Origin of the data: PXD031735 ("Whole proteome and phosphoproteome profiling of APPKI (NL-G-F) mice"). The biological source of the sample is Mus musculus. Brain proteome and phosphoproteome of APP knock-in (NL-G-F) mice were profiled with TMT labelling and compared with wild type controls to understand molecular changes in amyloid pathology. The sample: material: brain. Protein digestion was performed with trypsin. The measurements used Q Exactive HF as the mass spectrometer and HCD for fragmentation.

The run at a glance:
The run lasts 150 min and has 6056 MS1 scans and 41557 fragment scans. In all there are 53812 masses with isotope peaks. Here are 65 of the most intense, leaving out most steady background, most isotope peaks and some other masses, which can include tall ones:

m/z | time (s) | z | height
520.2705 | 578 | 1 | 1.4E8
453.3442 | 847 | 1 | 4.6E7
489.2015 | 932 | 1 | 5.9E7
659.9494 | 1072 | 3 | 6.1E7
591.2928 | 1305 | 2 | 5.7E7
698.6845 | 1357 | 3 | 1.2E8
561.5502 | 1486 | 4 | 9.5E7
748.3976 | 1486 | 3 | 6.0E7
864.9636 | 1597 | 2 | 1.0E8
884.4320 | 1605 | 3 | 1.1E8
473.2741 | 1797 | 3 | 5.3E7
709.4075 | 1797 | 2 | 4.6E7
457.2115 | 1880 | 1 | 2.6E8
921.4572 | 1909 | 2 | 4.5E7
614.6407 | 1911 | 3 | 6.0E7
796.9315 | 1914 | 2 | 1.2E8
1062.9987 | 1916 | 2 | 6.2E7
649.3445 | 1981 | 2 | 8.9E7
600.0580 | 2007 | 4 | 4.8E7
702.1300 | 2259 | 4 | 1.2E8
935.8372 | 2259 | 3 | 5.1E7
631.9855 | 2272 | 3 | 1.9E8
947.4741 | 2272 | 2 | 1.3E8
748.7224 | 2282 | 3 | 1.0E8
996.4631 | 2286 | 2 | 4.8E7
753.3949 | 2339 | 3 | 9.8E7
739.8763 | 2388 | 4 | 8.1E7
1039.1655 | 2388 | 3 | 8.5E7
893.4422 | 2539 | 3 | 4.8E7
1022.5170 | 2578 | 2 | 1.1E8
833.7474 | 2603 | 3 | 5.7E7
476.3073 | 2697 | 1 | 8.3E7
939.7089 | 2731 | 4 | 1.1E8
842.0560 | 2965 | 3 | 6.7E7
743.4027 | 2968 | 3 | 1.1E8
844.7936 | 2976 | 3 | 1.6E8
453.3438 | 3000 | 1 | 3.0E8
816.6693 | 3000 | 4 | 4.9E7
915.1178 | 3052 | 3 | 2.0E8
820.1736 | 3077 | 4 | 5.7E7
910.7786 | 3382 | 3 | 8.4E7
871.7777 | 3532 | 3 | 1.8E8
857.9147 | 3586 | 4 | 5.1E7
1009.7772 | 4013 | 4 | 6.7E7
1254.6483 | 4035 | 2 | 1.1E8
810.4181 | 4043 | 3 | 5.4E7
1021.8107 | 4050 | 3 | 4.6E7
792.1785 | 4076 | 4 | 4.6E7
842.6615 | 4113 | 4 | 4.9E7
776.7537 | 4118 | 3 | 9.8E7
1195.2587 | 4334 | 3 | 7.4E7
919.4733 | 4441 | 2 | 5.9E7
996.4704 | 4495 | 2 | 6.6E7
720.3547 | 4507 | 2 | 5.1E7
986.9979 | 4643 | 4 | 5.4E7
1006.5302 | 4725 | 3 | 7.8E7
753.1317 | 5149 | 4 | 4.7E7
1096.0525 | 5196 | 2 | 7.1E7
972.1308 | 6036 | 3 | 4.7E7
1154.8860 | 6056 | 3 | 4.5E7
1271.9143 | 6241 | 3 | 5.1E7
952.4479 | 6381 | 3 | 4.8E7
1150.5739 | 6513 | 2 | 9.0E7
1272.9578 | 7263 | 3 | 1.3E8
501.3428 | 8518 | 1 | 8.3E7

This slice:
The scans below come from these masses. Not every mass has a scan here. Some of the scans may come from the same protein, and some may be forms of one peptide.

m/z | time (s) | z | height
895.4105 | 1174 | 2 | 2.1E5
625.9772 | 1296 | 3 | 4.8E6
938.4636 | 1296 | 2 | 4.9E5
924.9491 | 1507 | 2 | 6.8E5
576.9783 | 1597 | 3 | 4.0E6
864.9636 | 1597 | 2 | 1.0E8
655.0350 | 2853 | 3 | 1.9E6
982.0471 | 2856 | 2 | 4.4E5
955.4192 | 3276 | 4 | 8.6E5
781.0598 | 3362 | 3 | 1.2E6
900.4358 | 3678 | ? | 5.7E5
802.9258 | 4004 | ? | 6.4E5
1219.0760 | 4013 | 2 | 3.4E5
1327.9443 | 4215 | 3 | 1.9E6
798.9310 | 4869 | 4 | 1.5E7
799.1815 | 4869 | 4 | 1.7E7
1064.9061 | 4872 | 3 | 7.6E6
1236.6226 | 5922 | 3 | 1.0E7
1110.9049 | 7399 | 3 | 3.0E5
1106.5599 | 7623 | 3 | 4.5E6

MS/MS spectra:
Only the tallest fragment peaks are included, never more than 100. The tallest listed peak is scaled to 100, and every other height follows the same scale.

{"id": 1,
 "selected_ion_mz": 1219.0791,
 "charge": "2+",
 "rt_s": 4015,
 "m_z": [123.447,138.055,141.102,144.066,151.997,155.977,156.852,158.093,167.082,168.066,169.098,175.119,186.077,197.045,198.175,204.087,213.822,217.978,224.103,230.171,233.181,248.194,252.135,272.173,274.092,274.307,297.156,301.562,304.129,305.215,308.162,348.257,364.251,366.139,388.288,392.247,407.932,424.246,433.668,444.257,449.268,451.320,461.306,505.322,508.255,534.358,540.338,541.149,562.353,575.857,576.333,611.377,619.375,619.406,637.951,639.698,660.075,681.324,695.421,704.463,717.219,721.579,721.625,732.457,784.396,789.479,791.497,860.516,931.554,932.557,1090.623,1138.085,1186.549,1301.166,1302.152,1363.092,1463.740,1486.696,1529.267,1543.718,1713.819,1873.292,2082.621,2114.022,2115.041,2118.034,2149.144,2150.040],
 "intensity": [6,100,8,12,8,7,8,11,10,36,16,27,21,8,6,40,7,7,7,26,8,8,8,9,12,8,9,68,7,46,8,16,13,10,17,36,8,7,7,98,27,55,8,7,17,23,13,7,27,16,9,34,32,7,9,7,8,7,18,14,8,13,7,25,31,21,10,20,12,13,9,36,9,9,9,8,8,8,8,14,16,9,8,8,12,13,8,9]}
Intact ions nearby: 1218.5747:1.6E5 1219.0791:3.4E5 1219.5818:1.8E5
Candidate: [TMTpro]-SGLGLGAAS[Phospho]ASTSGSGPADSVM[Oxidation]R selected as M+1
Confidence in the match: 55%
Could also be: [TMTpro]-SGLGLGAASAS[Phospho]TSGSGPADSVM[Oxidation]R selected as M+1 (15%); [TMTpro]-SGLGLGAASAST[Phospho]SGSGPADSVM[Oxidation]R selected as M+1 (5%); [TMTpro]-SGLGLGAASASTS[Phospho]GSGPADSVM[Oxidation]R selected as M+1 (5%)
The site of the modification is ambiguous.
Protein: Microtubule-associated protein 6 (Map6, Q7TSJ2)
Fragment ions for the leading candidate: 158.093: y1-17, 175.119: y1, 305.215: tag ion, 364.251: a1, 392.247: b1, 444.257: y4-64, 449.268: b2, 508.255: y4, 534.358: a3, 562.353: b3, 619.375: b4, 704.463: a5, 732.457: b5, 784.396: y8-64, 789.479: b6, 860.516: b7, 931.554: b8, 932.557: b8 13C

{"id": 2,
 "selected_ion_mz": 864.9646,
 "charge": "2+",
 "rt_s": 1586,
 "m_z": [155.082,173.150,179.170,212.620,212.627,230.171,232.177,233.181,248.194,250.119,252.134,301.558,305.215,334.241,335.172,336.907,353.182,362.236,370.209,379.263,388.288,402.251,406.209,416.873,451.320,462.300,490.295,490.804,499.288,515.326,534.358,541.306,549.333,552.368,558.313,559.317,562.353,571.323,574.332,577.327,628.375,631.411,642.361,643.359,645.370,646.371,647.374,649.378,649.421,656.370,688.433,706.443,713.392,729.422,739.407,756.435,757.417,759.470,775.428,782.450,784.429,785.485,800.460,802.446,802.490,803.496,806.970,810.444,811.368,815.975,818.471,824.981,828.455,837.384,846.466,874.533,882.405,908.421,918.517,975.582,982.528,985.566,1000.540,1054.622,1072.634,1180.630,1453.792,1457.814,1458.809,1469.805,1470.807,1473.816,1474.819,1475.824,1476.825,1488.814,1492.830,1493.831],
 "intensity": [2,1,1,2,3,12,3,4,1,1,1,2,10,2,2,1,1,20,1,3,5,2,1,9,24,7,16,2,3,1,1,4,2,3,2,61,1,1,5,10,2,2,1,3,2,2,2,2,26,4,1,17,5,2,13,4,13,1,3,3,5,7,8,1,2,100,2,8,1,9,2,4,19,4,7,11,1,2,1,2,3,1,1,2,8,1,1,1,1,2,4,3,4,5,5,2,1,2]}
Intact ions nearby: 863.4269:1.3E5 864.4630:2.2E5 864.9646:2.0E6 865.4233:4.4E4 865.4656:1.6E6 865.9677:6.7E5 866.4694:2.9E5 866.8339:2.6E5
Candidate: [TMTpro]-GQS[Phospho]PTAPGPTK[TMTpro]
Confidence in the match: 99%
Protein: Microtubule-associated protein 6 (Map6, Q7TSJ2)
Fragment ions: 155.082: int(PG), 252.134: int(PGP), 305.215: tag ion, 334.241: a1, 353.182: int(PGPT), 362.236: b1, 402.251: y5^2, 451.320: y1, 462.300: a2, 490.295: b2, 534.358: y2-18, 552.368: y2, 559.317: b3-98, 631.411: y3-18, 649.421: y3, 656.370: b4-98, 688.433: y4-18, 706.443: y4, 757.417: b5-98, 785.485: y5-18, 803.496: y5, 815.975: prec-98^2, 828.455: b6-98, 837.384: b5-18, 874.533: y6, 908.421: b6-18, 975.582: y7, 982.528: b8-98, 1054.622: y8-18, 1072.634: y8, 1180.630: b10-98

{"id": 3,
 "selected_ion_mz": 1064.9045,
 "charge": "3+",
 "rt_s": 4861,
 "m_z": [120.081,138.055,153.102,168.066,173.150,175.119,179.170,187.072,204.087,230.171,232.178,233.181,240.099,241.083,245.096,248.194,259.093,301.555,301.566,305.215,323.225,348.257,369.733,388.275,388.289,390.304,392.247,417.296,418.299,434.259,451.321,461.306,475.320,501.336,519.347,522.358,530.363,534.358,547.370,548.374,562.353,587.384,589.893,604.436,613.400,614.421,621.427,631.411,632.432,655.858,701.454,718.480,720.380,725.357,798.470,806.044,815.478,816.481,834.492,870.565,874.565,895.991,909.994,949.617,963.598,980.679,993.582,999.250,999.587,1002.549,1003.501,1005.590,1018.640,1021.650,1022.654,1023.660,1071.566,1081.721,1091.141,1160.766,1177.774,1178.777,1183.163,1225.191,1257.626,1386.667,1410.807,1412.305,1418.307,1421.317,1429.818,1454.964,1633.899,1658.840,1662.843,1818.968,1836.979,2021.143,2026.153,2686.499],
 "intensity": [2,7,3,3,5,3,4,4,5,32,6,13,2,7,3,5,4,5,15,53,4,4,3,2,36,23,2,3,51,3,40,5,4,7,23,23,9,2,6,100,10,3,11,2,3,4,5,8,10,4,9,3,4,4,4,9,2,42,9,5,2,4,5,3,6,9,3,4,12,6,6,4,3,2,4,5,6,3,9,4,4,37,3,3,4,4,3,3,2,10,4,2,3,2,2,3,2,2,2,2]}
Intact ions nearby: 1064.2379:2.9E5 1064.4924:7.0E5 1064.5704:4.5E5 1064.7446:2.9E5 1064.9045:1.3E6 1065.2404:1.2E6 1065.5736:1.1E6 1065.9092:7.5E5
Candidate: [TMTpro]-LTLS[Phospho]DGES[Phospho]GEEK[TMTpro]PTK[TMTpro]PK[TMTpro]
Confidence in the match: 99%
Protein: Transcriptional regulator ATRX (Atrx, Q61687)
Fragment ions: 187.072: int(GE), 241.083: int(EE-18), 259.093: int(EE), 305.215: tag ion, 390.304: a1, 418.299: b1, 451.321: y1, 501.336: b2-18, 519.347: b2, 530.363: y2-18, 534.358: int(TK[TMTpro]), 548.374: y2, 562.353: int(EK[TMTpro]), 589.893: y5^2, 604.436: a3, 613.400: int(K[TMTpro]PT-18), 614.421: b3-18, 631.411: int(K[TMTpro]PT), 632.432: b3, 701.454: b4-98, 806.044: y6^2, 816.481: b5-98, 870.565: y7^2, 963.598: y9^2, 980.679: y3, 1002.549: b7-98, 1081.721: y4, 1091.141: y12-98^2, 1160.766: y5-18, 1178.777: y5

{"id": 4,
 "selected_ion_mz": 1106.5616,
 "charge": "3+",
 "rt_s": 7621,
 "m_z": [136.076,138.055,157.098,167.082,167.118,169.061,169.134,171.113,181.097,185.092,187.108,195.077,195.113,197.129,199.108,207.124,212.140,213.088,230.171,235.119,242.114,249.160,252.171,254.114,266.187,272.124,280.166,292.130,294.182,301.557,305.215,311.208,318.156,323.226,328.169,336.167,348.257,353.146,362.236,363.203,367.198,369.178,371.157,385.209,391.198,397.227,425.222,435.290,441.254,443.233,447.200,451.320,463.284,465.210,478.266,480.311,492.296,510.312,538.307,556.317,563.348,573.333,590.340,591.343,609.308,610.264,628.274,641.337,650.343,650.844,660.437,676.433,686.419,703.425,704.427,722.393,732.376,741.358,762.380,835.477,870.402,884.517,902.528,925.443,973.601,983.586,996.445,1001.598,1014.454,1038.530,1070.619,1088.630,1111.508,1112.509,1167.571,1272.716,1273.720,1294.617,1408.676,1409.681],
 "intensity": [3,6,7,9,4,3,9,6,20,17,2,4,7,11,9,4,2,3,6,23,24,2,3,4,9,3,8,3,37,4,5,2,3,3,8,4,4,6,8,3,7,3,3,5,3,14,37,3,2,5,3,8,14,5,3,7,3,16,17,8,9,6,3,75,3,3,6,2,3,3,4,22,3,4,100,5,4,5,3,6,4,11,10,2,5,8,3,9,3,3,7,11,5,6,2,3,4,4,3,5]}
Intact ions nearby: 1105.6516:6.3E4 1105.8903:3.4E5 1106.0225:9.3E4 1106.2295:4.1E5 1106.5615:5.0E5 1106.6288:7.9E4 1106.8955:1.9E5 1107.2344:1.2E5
Candidate: [TMTpro]-GTQLPTVSPSPPVMIPTVPHTEYIEGS[Phospho]P selected as M+2
Confidence in the match: 85%
Could also be: [TMTpro]-GTQLPTVSPSPPVMIPT[Phospho]VPHTEYIEGSP selected as M+2 (5%); [TMTpro]-GTQLPTVSPSPPVMIPTVPHT[Phospho]EYIEGSP selected as M+2 (5%)
The site of the modification is ambiguous.
Protein: Microtubule-associated protein 6 (Map6, Q7TSJ2)
Fragment ions for the leading candidate: 136.076: immonium Y, 167.118: int(PP-28), 169.134: int(PV-28), 171.113: int(PT-28), 181.097: int(PT-18), 185.092: y2-98, 187.108: int(VS), 195.113: int(PP), 197.129: int(PV), 199.108: int(PT), 207.124: int(PH-28), 235.119: int(PH), 242.114: y3-98, 254.114: int(SPS-18), 272.124: int(SPS), 294.182: int(PPV), 305.215: tag ion, 318.156: int(PHT-18), 328.169: int(PVM), 336.167: int(PHT), 362.236: b1, 369.178: int(SPSP), 371.157: y4-98, 385.209: int(PTVS), 425.222: int(PPVM), 435.290: a2, 441.254: int(PVMI), 443.233: int(MIPT), 463.284: b2, 465.210: int(PHTE), 478.266: int(PSPPV), 538.307: int(PPVMI), 563.348: a3, 573.333: b3-18, 591.343: b3, 609.308: int(PSPPVM), 628.274: int(PHTEY), 676.433: a4, 686.419: b4-18, 704.427: b4, 741.358: int(PHTEYI), 884.517: b6-18, 902.528: b6, 973.601: a7, 983.586: b7-18, 1001.598: b7, 1014.454: y9-98, 1070.619: b8-18, 1088.630: b8, 1111.508: y10-98, 1112.509: y10-98 13C, 1272.716: b10, 1273.720: b10 13C, 1408.676: y13-98, 1409.681: y13-98 13C

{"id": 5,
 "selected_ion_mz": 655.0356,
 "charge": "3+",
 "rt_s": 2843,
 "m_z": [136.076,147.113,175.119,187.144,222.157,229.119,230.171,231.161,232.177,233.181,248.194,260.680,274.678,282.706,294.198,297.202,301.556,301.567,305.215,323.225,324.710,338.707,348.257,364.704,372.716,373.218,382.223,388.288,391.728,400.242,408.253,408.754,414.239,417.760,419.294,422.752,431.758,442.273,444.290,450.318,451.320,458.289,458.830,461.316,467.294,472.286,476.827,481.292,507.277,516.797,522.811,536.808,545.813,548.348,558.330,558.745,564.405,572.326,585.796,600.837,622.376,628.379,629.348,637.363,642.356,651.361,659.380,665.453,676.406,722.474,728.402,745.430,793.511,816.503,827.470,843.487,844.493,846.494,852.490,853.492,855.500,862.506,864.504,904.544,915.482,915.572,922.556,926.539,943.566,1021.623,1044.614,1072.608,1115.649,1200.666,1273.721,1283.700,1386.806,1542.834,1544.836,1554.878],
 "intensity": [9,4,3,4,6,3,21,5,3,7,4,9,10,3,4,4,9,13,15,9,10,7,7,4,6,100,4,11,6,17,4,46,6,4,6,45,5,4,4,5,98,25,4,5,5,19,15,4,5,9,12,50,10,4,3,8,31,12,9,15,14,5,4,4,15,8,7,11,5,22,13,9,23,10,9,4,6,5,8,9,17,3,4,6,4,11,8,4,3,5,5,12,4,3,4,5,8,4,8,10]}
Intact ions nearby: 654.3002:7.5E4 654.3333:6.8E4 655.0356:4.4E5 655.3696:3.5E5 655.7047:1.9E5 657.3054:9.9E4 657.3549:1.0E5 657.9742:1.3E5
Candidate: [TMTpro]-RSQS[Phospho]VVEAGTLK[TMTpro]
Confidence in the match: 99%
Protein: Clavesin-1 (Clvs1, Q9D4C9)
Fragment ions: 229.119: int(VE), 231.161: b1^2, 274.678: b2^2, 282.706: y2^2, 305.215: tag ion, 338.707: b3^2, 373.218: b4-98^2, 422.752: b5-98^2, 451.320: y1, 461.316: b1, 472.286: b6-98^2, 536.808: b7-98^2, 548.348: b2, 564.405: y2, 572.326: b8-98^2, 585.796: b7^2, 600.837: b9-98^2, 622.376: prec-98^3, 651.361: b10-98^2, 659.380: b3-17, 665.453: y3, 676.406: b3, 722.474: y4, 745.430: b4-98, 793.511: y5, 844.493: b5-98, 904.544: y6-18, 922.556: y6, 943.566: b6-98, 1021.623: y7, 1072.608: b7-98, 1200.666: b9-98

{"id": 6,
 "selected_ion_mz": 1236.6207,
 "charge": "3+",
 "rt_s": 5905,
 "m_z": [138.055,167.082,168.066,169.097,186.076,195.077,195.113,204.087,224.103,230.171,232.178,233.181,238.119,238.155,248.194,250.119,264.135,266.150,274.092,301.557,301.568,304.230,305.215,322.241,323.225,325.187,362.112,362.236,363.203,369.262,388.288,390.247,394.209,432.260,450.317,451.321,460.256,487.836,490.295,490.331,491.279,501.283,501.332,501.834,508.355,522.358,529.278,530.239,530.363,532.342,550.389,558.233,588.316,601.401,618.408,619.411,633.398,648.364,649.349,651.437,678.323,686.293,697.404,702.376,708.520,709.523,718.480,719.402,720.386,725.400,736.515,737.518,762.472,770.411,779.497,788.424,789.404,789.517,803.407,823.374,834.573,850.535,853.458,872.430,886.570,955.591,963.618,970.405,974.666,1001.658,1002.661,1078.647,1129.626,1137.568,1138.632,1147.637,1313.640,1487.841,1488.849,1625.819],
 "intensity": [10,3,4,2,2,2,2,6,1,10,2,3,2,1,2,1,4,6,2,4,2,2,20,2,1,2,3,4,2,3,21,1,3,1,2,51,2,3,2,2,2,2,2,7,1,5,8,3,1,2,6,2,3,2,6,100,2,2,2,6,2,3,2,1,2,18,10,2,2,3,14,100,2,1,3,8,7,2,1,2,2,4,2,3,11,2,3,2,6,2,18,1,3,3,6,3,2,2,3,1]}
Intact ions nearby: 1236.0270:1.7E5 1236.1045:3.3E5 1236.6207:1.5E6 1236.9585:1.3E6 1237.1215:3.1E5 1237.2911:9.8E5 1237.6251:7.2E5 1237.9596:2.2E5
Candidate: [TMTpro]-K[TMTpro]PPAPPS[Phospho]PVQSQS[Phospho]PSTNWS[Phospho]PAVPAK[TMTpro]
Confidence in the match: 40%
Could also be: [TMTpro]-K[TMTpro]PPAPPS[Phospho]PVQSQSPS[Phospho]TNWS[Phospho]PAVPAK[TMTpro] (10%); [TMTpro]-K[TMTpro]PPAPPS[Phospho]PVQS[Phospho]QSPSTNWS[Phospho]PAVPAK[TMTpro] (10%); [TMTpro]-K[TMTpro]PPAPPS[Phospho]PVQSQSPST[Phospho]NWS[Phospho]PAVPAK[TMTpro] (10%)
The site of the modification is ambiguous.
Protein: Serine/arginine repetitive matrix protein 1 (Srrm1, Q52KI8), if the peptide is right
Fragment ions for the leading candidate: 169.097: int(PA), 195.113: int(PP), 266.150: int(PPA), 305.215: tag ion, 325.187: int(PVQ), 362.112: int(PPS[Phospho]), 363.203: int(PPAP), 369.262: b1^2, 451.321: y1, 460.256: int(PPAPP), 501.834: b4^2, 522.358: y2, 558.233: int(PPS[Phospho]PV), 601.401: y3-18, 619.411: y3, 633.398: b7-98^2, 686.293: int(PPS[Phospho]PVQ), 709.523: a1, 718.480: y4, 737.518: b1, 789.517: y5, 834.573: b2, 886.570: y6, 955.591: y7-98, 974.666: a4, 1002.661: b4

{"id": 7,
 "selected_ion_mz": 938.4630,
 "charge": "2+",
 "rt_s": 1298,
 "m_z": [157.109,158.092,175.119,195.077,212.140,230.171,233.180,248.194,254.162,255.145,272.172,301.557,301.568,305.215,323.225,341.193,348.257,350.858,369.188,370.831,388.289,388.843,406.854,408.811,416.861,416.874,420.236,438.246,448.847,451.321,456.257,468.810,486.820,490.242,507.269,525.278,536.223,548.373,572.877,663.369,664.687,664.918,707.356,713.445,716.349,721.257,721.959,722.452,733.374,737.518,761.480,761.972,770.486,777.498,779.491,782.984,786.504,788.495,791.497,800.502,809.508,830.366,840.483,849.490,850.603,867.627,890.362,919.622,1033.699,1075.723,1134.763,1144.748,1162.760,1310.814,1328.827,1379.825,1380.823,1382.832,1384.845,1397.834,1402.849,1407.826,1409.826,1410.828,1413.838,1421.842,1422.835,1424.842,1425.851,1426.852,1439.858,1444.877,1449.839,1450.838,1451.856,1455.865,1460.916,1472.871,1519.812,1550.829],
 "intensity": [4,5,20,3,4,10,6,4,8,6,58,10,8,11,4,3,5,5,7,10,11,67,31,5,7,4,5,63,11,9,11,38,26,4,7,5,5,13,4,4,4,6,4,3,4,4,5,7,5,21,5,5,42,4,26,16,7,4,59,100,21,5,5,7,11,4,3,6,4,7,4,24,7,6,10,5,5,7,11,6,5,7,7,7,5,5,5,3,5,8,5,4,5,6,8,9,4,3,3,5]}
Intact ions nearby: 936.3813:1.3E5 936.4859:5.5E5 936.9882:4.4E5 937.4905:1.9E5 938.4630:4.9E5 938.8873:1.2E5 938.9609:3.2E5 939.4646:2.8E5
Candidate: [TMTpro]-K[TMTpro]LS[Phospho]RS[Phospho]PS[Phospho]PR
Confidence in the match: 99%
Protein: Serine and arginine-rich splicing factor 11 (Srsf11, E9Q6E5)
Fragment ions: 157.109: y1-18, 158.092: y1-17, 175.119: y1, 254.162: y2-18, 255.145: y2-17, 272.172: y2, 305.215: tag ion, 341.193: y3-98, 438.246: y4-98, 536.223: y4, 737.518: b1, 850.603: b2, 919.622: b3-98, 1075.723: b4-98

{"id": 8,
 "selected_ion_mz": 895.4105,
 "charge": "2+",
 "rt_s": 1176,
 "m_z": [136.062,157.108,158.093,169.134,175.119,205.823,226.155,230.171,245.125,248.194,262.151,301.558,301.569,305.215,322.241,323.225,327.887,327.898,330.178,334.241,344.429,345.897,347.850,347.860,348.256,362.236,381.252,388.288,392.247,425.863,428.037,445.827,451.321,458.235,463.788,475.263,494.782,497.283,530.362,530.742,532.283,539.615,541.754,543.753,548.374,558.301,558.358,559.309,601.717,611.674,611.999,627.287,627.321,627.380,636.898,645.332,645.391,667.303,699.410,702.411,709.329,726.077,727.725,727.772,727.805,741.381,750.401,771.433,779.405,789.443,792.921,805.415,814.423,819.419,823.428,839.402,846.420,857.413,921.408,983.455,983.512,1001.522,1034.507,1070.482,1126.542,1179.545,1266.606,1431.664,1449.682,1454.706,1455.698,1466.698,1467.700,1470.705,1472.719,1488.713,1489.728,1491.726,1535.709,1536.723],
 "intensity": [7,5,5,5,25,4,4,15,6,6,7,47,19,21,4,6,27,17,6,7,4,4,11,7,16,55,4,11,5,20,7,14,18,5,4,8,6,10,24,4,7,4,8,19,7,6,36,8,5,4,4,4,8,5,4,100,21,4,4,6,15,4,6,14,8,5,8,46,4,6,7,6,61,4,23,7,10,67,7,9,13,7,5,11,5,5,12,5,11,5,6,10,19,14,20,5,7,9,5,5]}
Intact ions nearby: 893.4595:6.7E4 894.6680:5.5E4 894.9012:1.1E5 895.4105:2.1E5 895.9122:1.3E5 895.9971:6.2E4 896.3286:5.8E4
Candidate: [TMTpro]-GPVSGS[Phospho]PDSM[Oxidation]NVSR
Confidence in the match: 99%
Protein: Inhibitor of nuclear factor kappa-B kinase subunit beta (Ikbkb, O88351)
Fragment ions: 157.108: y1-18, 158.093: y1-17, 175.119: y1, 245.125: y2-17, 262.151: y2, 305.215: tag ion, 334.241: a1, 362.236: b1, 458.235: y4-17, 475.263: y4, 530.362: a3, 558.301: y5-64, 558.358: b3, 627.380: b4-18, 645.332: y6-64, 645.391: b4, 702.411: b5, 709.329: y6, 771.433: b6-98, 846.420: prec-98^2, 857.413: y8-64, 921.408: y8, 983.512: b8-98

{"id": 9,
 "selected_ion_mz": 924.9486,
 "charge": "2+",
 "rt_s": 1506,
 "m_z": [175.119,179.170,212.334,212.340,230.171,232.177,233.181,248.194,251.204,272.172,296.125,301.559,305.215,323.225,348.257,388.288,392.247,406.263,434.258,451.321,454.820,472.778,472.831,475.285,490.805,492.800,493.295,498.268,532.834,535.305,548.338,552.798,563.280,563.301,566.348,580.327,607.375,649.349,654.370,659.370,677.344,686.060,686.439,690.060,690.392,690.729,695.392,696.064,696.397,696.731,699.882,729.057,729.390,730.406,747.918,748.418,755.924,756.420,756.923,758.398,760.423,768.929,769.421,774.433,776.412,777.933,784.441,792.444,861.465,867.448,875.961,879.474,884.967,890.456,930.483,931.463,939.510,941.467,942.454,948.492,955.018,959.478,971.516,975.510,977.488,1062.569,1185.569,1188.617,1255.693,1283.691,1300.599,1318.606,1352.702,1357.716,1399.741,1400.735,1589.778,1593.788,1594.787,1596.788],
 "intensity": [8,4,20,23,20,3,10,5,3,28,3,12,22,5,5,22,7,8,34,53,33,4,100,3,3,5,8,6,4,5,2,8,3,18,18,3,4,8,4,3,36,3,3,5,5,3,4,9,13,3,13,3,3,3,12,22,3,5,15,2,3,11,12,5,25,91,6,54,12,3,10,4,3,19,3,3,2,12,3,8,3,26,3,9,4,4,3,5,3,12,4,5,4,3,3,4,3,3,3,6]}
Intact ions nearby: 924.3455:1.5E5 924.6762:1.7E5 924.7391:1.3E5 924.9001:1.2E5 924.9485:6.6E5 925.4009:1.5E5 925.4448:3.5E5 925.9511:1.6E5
Candidate: [TMTpro]-EENVNS[Phospho]PEDK[TMTpro]
Confidence in the match: 99%
Protein: Transcriptional regulator ATRX (Atrx, Q61687)
Fragment ions: 305.215: tag ion, 406.263: a1, 434.258: b1, 451.321: y1, 535.305: a2, 548.338: y2-18, 563.301: b2, 566.348: y2, 649.349: a3, 677.344: b3, 695.392: y3, 748.418: a4, 758.398: b4-18, 774.433: y4-18, 776.412: b4, 792.444: y4, 861.465: y5-98, 875.961: prec-98^2, 890.456: b5, 959.478: b6-98, 975.510: y6-98, 1185.569: b8-98, 1188.617: y8-98, 1300.599: b9-98

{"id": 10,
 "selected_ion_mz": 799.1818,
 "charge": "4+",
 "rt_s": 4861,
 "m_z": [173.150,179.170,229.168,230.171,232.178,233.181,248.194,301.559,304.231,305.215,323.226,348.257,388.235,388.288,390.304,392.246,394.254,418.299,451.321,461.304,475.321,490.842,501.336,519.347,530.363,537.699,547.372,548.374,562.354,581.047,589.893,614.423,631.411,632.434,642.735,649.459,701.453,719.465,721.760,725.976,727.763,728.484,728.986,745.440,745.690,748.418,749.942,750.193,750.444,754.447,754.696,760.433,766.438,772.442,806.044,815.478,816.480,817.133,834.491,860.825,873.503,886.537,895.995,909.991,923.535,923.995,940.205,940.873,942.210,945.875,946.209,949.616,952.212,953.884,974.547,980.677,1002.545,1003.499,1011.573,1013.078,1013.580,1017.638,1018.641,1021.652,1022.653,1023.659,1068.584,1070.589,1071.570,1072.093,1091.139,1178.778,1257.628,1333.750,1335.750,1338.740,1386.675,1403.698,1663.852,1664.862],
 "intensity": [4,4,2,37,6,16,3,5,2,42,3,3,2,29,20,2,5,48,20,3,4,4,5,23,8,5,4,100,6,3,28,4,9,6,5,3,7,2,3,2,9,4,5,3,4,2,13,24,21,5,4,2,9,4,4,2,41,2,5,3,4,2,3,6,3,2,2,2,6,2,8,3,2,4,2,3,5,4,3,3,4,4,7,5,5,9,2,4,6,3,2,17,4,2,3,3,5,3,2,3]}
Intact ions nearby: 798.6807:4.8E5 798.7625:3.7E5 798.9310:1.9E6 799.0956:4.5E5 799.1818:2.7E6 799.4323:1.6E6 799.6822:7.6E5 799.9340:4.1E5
Candidate: [TMTpro]-LTLS[Phospho]DGES[Phospho]GEEK[TMTpro]PTK[TMTpro]PK[TMTpro] selected as M+1
Confidence in the match: 99%
Protein: Transcriptional regulator ATRX (Atrx, Q61687)
Fragment ions: 305.215: tag ion, 390.304: a1, 418.299: b1, 451.321: y1, 490.842: y3^2, 501.336: b2-18, 519.347: b2, 530.363: y2-18, 537.699: y6^3, 548.374: y2, 562.354: int(EK[TMTpro]), 589.893: y5^2, 614.423: b3-18, 631.411: int(K[TMTpro]PT), 632.434: b3, 642.735: y9^3, 701.453: b4-98, 748.418: int(GEEK[TMTpro]), 806.044: y6^2, 816.480: b5-98, 873.503: b6-98, 980.677: y3, 1002.545: b7-98, 1091.139: y12-98^2, 1178.778: y5

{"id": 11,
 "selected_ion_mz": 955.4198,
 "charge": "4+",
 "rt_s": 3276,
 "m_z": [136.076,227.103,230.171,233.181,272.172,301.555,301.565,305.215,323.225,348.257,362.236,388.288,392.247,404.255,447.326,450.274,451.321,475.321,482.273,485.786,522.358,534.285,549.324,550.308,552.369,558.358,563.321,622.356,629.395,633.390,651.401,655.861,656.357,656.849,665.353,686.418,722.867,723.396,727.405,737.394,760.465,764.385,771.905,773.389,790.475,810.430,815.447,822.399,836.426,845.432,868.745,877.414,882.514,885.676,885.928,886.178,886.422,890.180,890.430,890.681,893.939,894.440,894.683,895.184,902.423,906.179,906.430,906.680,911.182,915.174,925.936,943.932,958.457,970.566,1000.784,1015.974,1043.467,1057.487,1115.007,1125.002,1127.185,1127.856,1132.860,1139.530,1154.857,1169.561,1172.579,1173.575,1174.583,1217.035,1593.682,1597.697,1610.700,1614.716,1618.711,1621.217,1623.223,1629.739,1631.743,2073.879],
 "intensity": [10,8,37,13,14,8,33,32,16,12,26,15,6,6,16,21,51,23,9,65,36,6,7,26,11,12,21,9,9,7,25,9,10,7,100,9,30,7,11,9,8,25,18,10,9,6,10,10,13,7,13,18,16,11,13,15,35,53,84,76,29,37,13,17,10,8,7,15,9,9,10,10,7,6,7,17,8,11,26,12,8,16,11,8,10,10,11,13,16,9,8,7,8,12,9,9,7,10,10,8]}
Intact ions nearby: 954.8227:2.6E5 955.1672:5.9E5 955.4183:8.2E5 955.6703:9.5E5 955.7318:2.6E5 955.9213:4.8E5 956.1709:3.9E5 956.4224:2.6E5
Candidate: [TMTpro]-GLM[Oxidation]AGGRPEGQYS[Phospho]EDEDT[Phospho]DTEEYREAK[TMTpro] selected as M+1
Confidence in the match: 85%
Could also be: [TMTpro]-GLM[Oxidation]AGGRPEGQY[Phospho]SEDEDT[Phospho]DTEEYREAK[TMTpro] selected as M+1 (10%)
The site of the modification is ambiguous.
Protein: Chaperone Ric-8A (Ric8a, Q3TIR3)
Fragment ions for the leading candidate: 136.076: immonium Y, 305.215: tag ion, 362.236: b1, 404.255: y4^2, 447.326: a2, 451.321: y1, 475.321: b2, 482.273: b7^2, 485.786: y5^2, 522.358: y2, 550.308: y6^2, 558.358: b3-64, 622.356: b3, 629.395: b4-64, 633.390: y3-18, 651.401: y3, 665.353: y8^2, 686.418: b5-64, 722.867: y9^2, 764.385: y10-98^2, 790.475: y4-17, 886.422: y12-98^2, 925.936: b15-98^2, 943.932: y13-98^2, 970.566: y5

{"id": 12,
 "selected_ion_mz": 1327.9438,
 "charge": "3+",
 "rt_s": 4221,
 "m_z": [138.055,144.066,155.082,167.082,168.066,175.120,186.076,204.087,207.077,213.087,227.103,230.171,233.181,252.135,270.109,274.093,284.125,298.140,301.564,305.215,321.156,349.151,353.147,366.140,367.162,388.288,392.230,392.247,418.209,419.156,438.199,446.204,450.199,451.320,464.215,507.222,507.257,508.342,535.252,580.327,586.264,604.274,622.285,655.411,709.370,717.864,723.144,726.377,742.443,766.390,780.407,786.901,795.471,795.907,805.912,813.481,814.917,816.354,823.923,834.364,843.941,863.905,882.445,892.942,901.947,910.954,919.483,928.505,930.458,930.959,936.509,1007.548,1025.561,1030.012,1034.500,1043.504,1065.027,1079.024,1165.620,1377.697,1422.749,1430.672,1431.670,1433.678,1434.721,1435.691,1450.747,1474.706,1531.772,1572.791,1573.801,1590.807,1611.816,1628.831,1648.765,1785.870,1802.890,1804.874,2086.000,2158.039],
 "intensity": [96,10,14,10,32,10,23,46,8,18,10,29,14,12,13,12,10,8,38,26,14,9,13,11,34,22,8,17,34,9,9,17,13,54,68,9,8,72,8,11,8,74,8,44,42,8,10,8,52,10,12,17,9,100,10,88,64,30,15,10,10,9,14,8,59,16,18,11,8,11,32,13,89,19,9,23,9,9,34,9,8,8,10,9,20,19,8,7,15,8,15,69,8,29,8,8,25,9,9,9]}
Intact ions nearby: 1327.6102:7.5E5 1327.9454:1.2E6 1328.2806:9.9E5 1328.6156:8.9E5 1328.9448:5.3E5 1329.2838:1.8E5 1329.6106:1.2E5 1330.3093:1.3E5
Candidate: [TMTpro]-SSTEARPGTSTAGT[Phospho]PDGPEAPPGPDAS[Phospho]PDASFGK[TMTpro] selected as M+1
Confidence in the match: 90%
Protein: Membrane-associated phosphatidylinositol transfer protein 1 (Pitpnm1, O35954)
Fragment ions: 155.082: int(PG), 213.087: int(PD), 227.103: int(PE), 252.135: int(PPG), 270.109: int(PDG), 284.125: int(GPE), 298.140: int(PEA), 305.215: tag ion, 367.162: int(PDGP), 392.247: b1, 438.199: int(PGPDA), 451.320: y1, 464.215: int(PPGPD), 508.342: y2, 535.252: int(PPGPDA), 580.327: b3, 655.411: y3, 709.370: b4, 717.864: y12-98^2, 742.443: y4, 766.390: y13-98^2, 780.407: b5, 795.471: y5-18, 795.907: b14-98^2, 813.481: y5, 814.917: y14-98^2, 863.905: y14^2, 901.947: b16-98^2, 919.483: b6-17, 928.505: y6, 930.458: b17-98^2, 930.959: b17-98^2 13C, 936.509: b6, 1007.548: y7-18, 1025.561: y7, 1043.504: b19-98^2, 1079.024: b20-98^2, 1165.620: y9-98, 1377.697: y11-98, 1422.749: a12, 1434.721: y12-98, 1450.747: b12, 1531.772: y13-98, 1590.807: b14-98, 1628.831: y14-98, 1802.890: b16-98, 2086.000: b19-98

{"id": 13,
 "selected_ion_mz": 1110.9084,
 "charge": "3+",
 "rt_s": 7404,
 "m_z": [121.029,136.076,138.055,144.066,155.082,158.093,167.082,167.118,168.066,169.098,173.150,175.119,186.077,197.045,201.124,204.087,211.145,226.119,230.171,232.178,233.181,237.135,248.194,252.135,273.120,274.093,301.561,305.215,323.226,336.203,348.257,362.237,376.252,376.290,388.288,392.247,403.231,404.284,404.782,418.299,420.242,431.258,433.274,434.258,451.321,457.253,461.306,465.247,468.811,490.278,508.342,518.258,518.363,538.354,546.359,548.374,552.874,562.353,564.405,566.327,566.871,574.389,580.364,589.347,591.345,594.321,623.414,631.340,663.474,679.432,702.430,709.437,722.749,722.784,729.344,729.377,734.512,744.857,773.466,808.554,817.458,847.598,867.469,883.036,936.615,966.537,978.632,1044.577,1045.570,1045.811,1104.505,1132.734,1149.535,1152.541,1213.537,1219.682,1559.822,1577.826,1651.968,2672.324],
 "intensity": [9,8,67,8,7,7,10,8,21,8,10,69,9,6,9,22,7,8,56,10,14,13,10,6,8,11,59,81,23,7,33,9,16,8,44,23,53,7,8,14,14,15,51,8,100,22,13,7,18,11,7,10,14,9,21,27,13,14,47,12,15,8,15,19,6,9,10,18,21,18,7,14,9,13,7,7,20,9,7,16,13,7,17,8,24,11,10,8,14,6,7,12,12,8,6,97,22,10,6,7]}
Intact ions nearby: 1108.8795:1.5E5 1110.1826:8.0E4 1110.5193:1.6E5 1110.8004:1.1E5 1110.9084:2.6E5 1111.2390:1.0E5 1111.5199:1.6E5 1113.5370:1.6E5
Candidate: [TMTpro]-AK[TMTpro]QPVIGDQNS[Phospho]DS[Phospho]DEMLAVLK[TMTpro]
Confidence in the match: 99%
Protein: Transcriptional regulator ATRX (Atrx, Q61687)
Fragment ions: 305.215: tag ion, 348.257: a1, 376.252: b1, 404.782: b2^2, 451.321: y1, 468.811: b3^2, 564.405: y2, 566.871: b5^2, 623.414: b6^2, 663.474: y3, 709.437: b8^2, 734.512: y4, 773.466: b9^2, 808.554: b2, 847.598: y5, 936.615: b3, 978.632: y6, 1132.734: b5

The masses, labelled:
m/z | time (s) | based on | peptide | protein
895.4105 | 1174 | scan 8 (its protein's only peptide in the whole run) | [TMTpro]-GPVSGS[Phospho]PDSM[Oxidation]NVSR | Ikbkb (rests on one peptide)
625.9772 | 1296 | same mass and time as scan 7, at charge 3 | [TMTpro]-K[TMTpro]LS[Phospho]RS[Phospho]PS[Phospho]PR | Srsf11
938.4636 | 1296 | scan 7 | [TMTpro]-K[TMTpro]LS[Phospho]RS[Phospho]PS[Phospho]PR | Srsf11
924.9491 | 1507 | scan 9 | [TMTpro]-EENVNS[Phospho]PEDK[TMTpro] | Atrx
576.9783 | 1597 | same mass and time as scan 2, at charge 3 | [TMTpro]-GQS[Phospho]PTAPGPTK[TMTpro] | Map6
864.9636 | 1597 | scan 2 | [TMTpro]-GQS[Phospho]PTAPGPTK[TMTpro] | Map6
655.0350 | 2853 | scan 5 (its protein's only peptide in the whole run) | [TMTpro]-RSQS[Phospho]VVEAGTLK[TMTpro] | Clvs1 (rests on one peptide)
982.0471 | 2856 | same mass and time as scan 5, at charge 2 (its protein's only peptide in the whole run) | [TMTpro]-RSQS[Phospho]VVEAGTLK[TMTpro] | Clvs1 (rests on one peptide)
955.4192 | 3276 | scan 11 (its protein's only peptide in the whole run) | [TMTpro]-GLM[Oxidation]AGGRPEGQYS[Phospho]EDEDT[Phospho]DTEEYREAK[TMTpro] selected as M+1 (site uncertain) | Ric8a (rests on one peptide)
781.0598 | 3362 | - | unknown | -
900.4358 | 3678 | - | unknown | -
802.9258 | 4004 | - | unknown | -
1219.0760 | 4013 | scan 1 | [TMTpro]-SGLGLGAAS[Phospho]ASTSGSGPADSVM[Oxidation]R selected as M+1 (site uncertain) | Map6
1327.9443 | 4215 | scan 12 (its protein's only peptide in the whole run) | [TMTpro]-SSTEARPGTSTAGT[Phospho]PDGPEAPPGPDAS[Phospho]PDASFGK[TMTpro] selected as M+1 | Pitpnm1 (rests on one peptide)
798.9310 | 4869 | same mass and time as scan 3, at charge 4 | [TMTpro]-LTLS[Phospho]DGES[Phospho]GEEK[TMTpro]PTK[TMTpro]PK[TMTpro] | Atrx
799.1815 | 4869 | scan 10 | [TMTpro]-LTLS[Phospho]DGES[Phospho]GEEK[TMTpro]PTK[TMTpro]PK[TMTpro] selected as M+1 | Atrx
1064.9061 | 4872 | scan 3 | [TMTpro]-LTLS[Phospho]DGES[Phospho]GEEK[TMTpro]PTK[TMTpro]PK[TMTpro] | Atrx
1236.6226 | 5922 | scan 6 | [TMTpro]-K[TMTpro]PPAPPS[Phospho]PVQSQS[Phospho]PSTNWS[Phospho]PAVPAK[TMTpro] (only a guess) | Srrm1, if the peptide is right
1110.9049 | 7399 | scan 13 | [TMTpro]-AK[TMTpro]QPVIGDQNS[Phospho]DS[Phospho]DEMLAVLK[TMTpro] | Atrx
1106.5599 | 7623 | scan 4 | [TMTpro]-GTQLPTVSPSPPVMIPTVPHTEYIEGS[Phospho]P selected as M+2 (site uncertain) | Map6

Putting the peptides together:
- Scans 1, 2 and 4: 3 peptides of Microtubule-associated protein 6 (Map6, Q7TSJ2). These scans cover residues 98-120, 630-640 and 879-906 of its 906 residues.
- Scans 3, 9, 10 and 13: 3 peptides of Transcriptional regulator ATRX (Atrx, Q61687). These scans cover residues 707-727, 907-916 and 1332-1348 of its 2476 residues.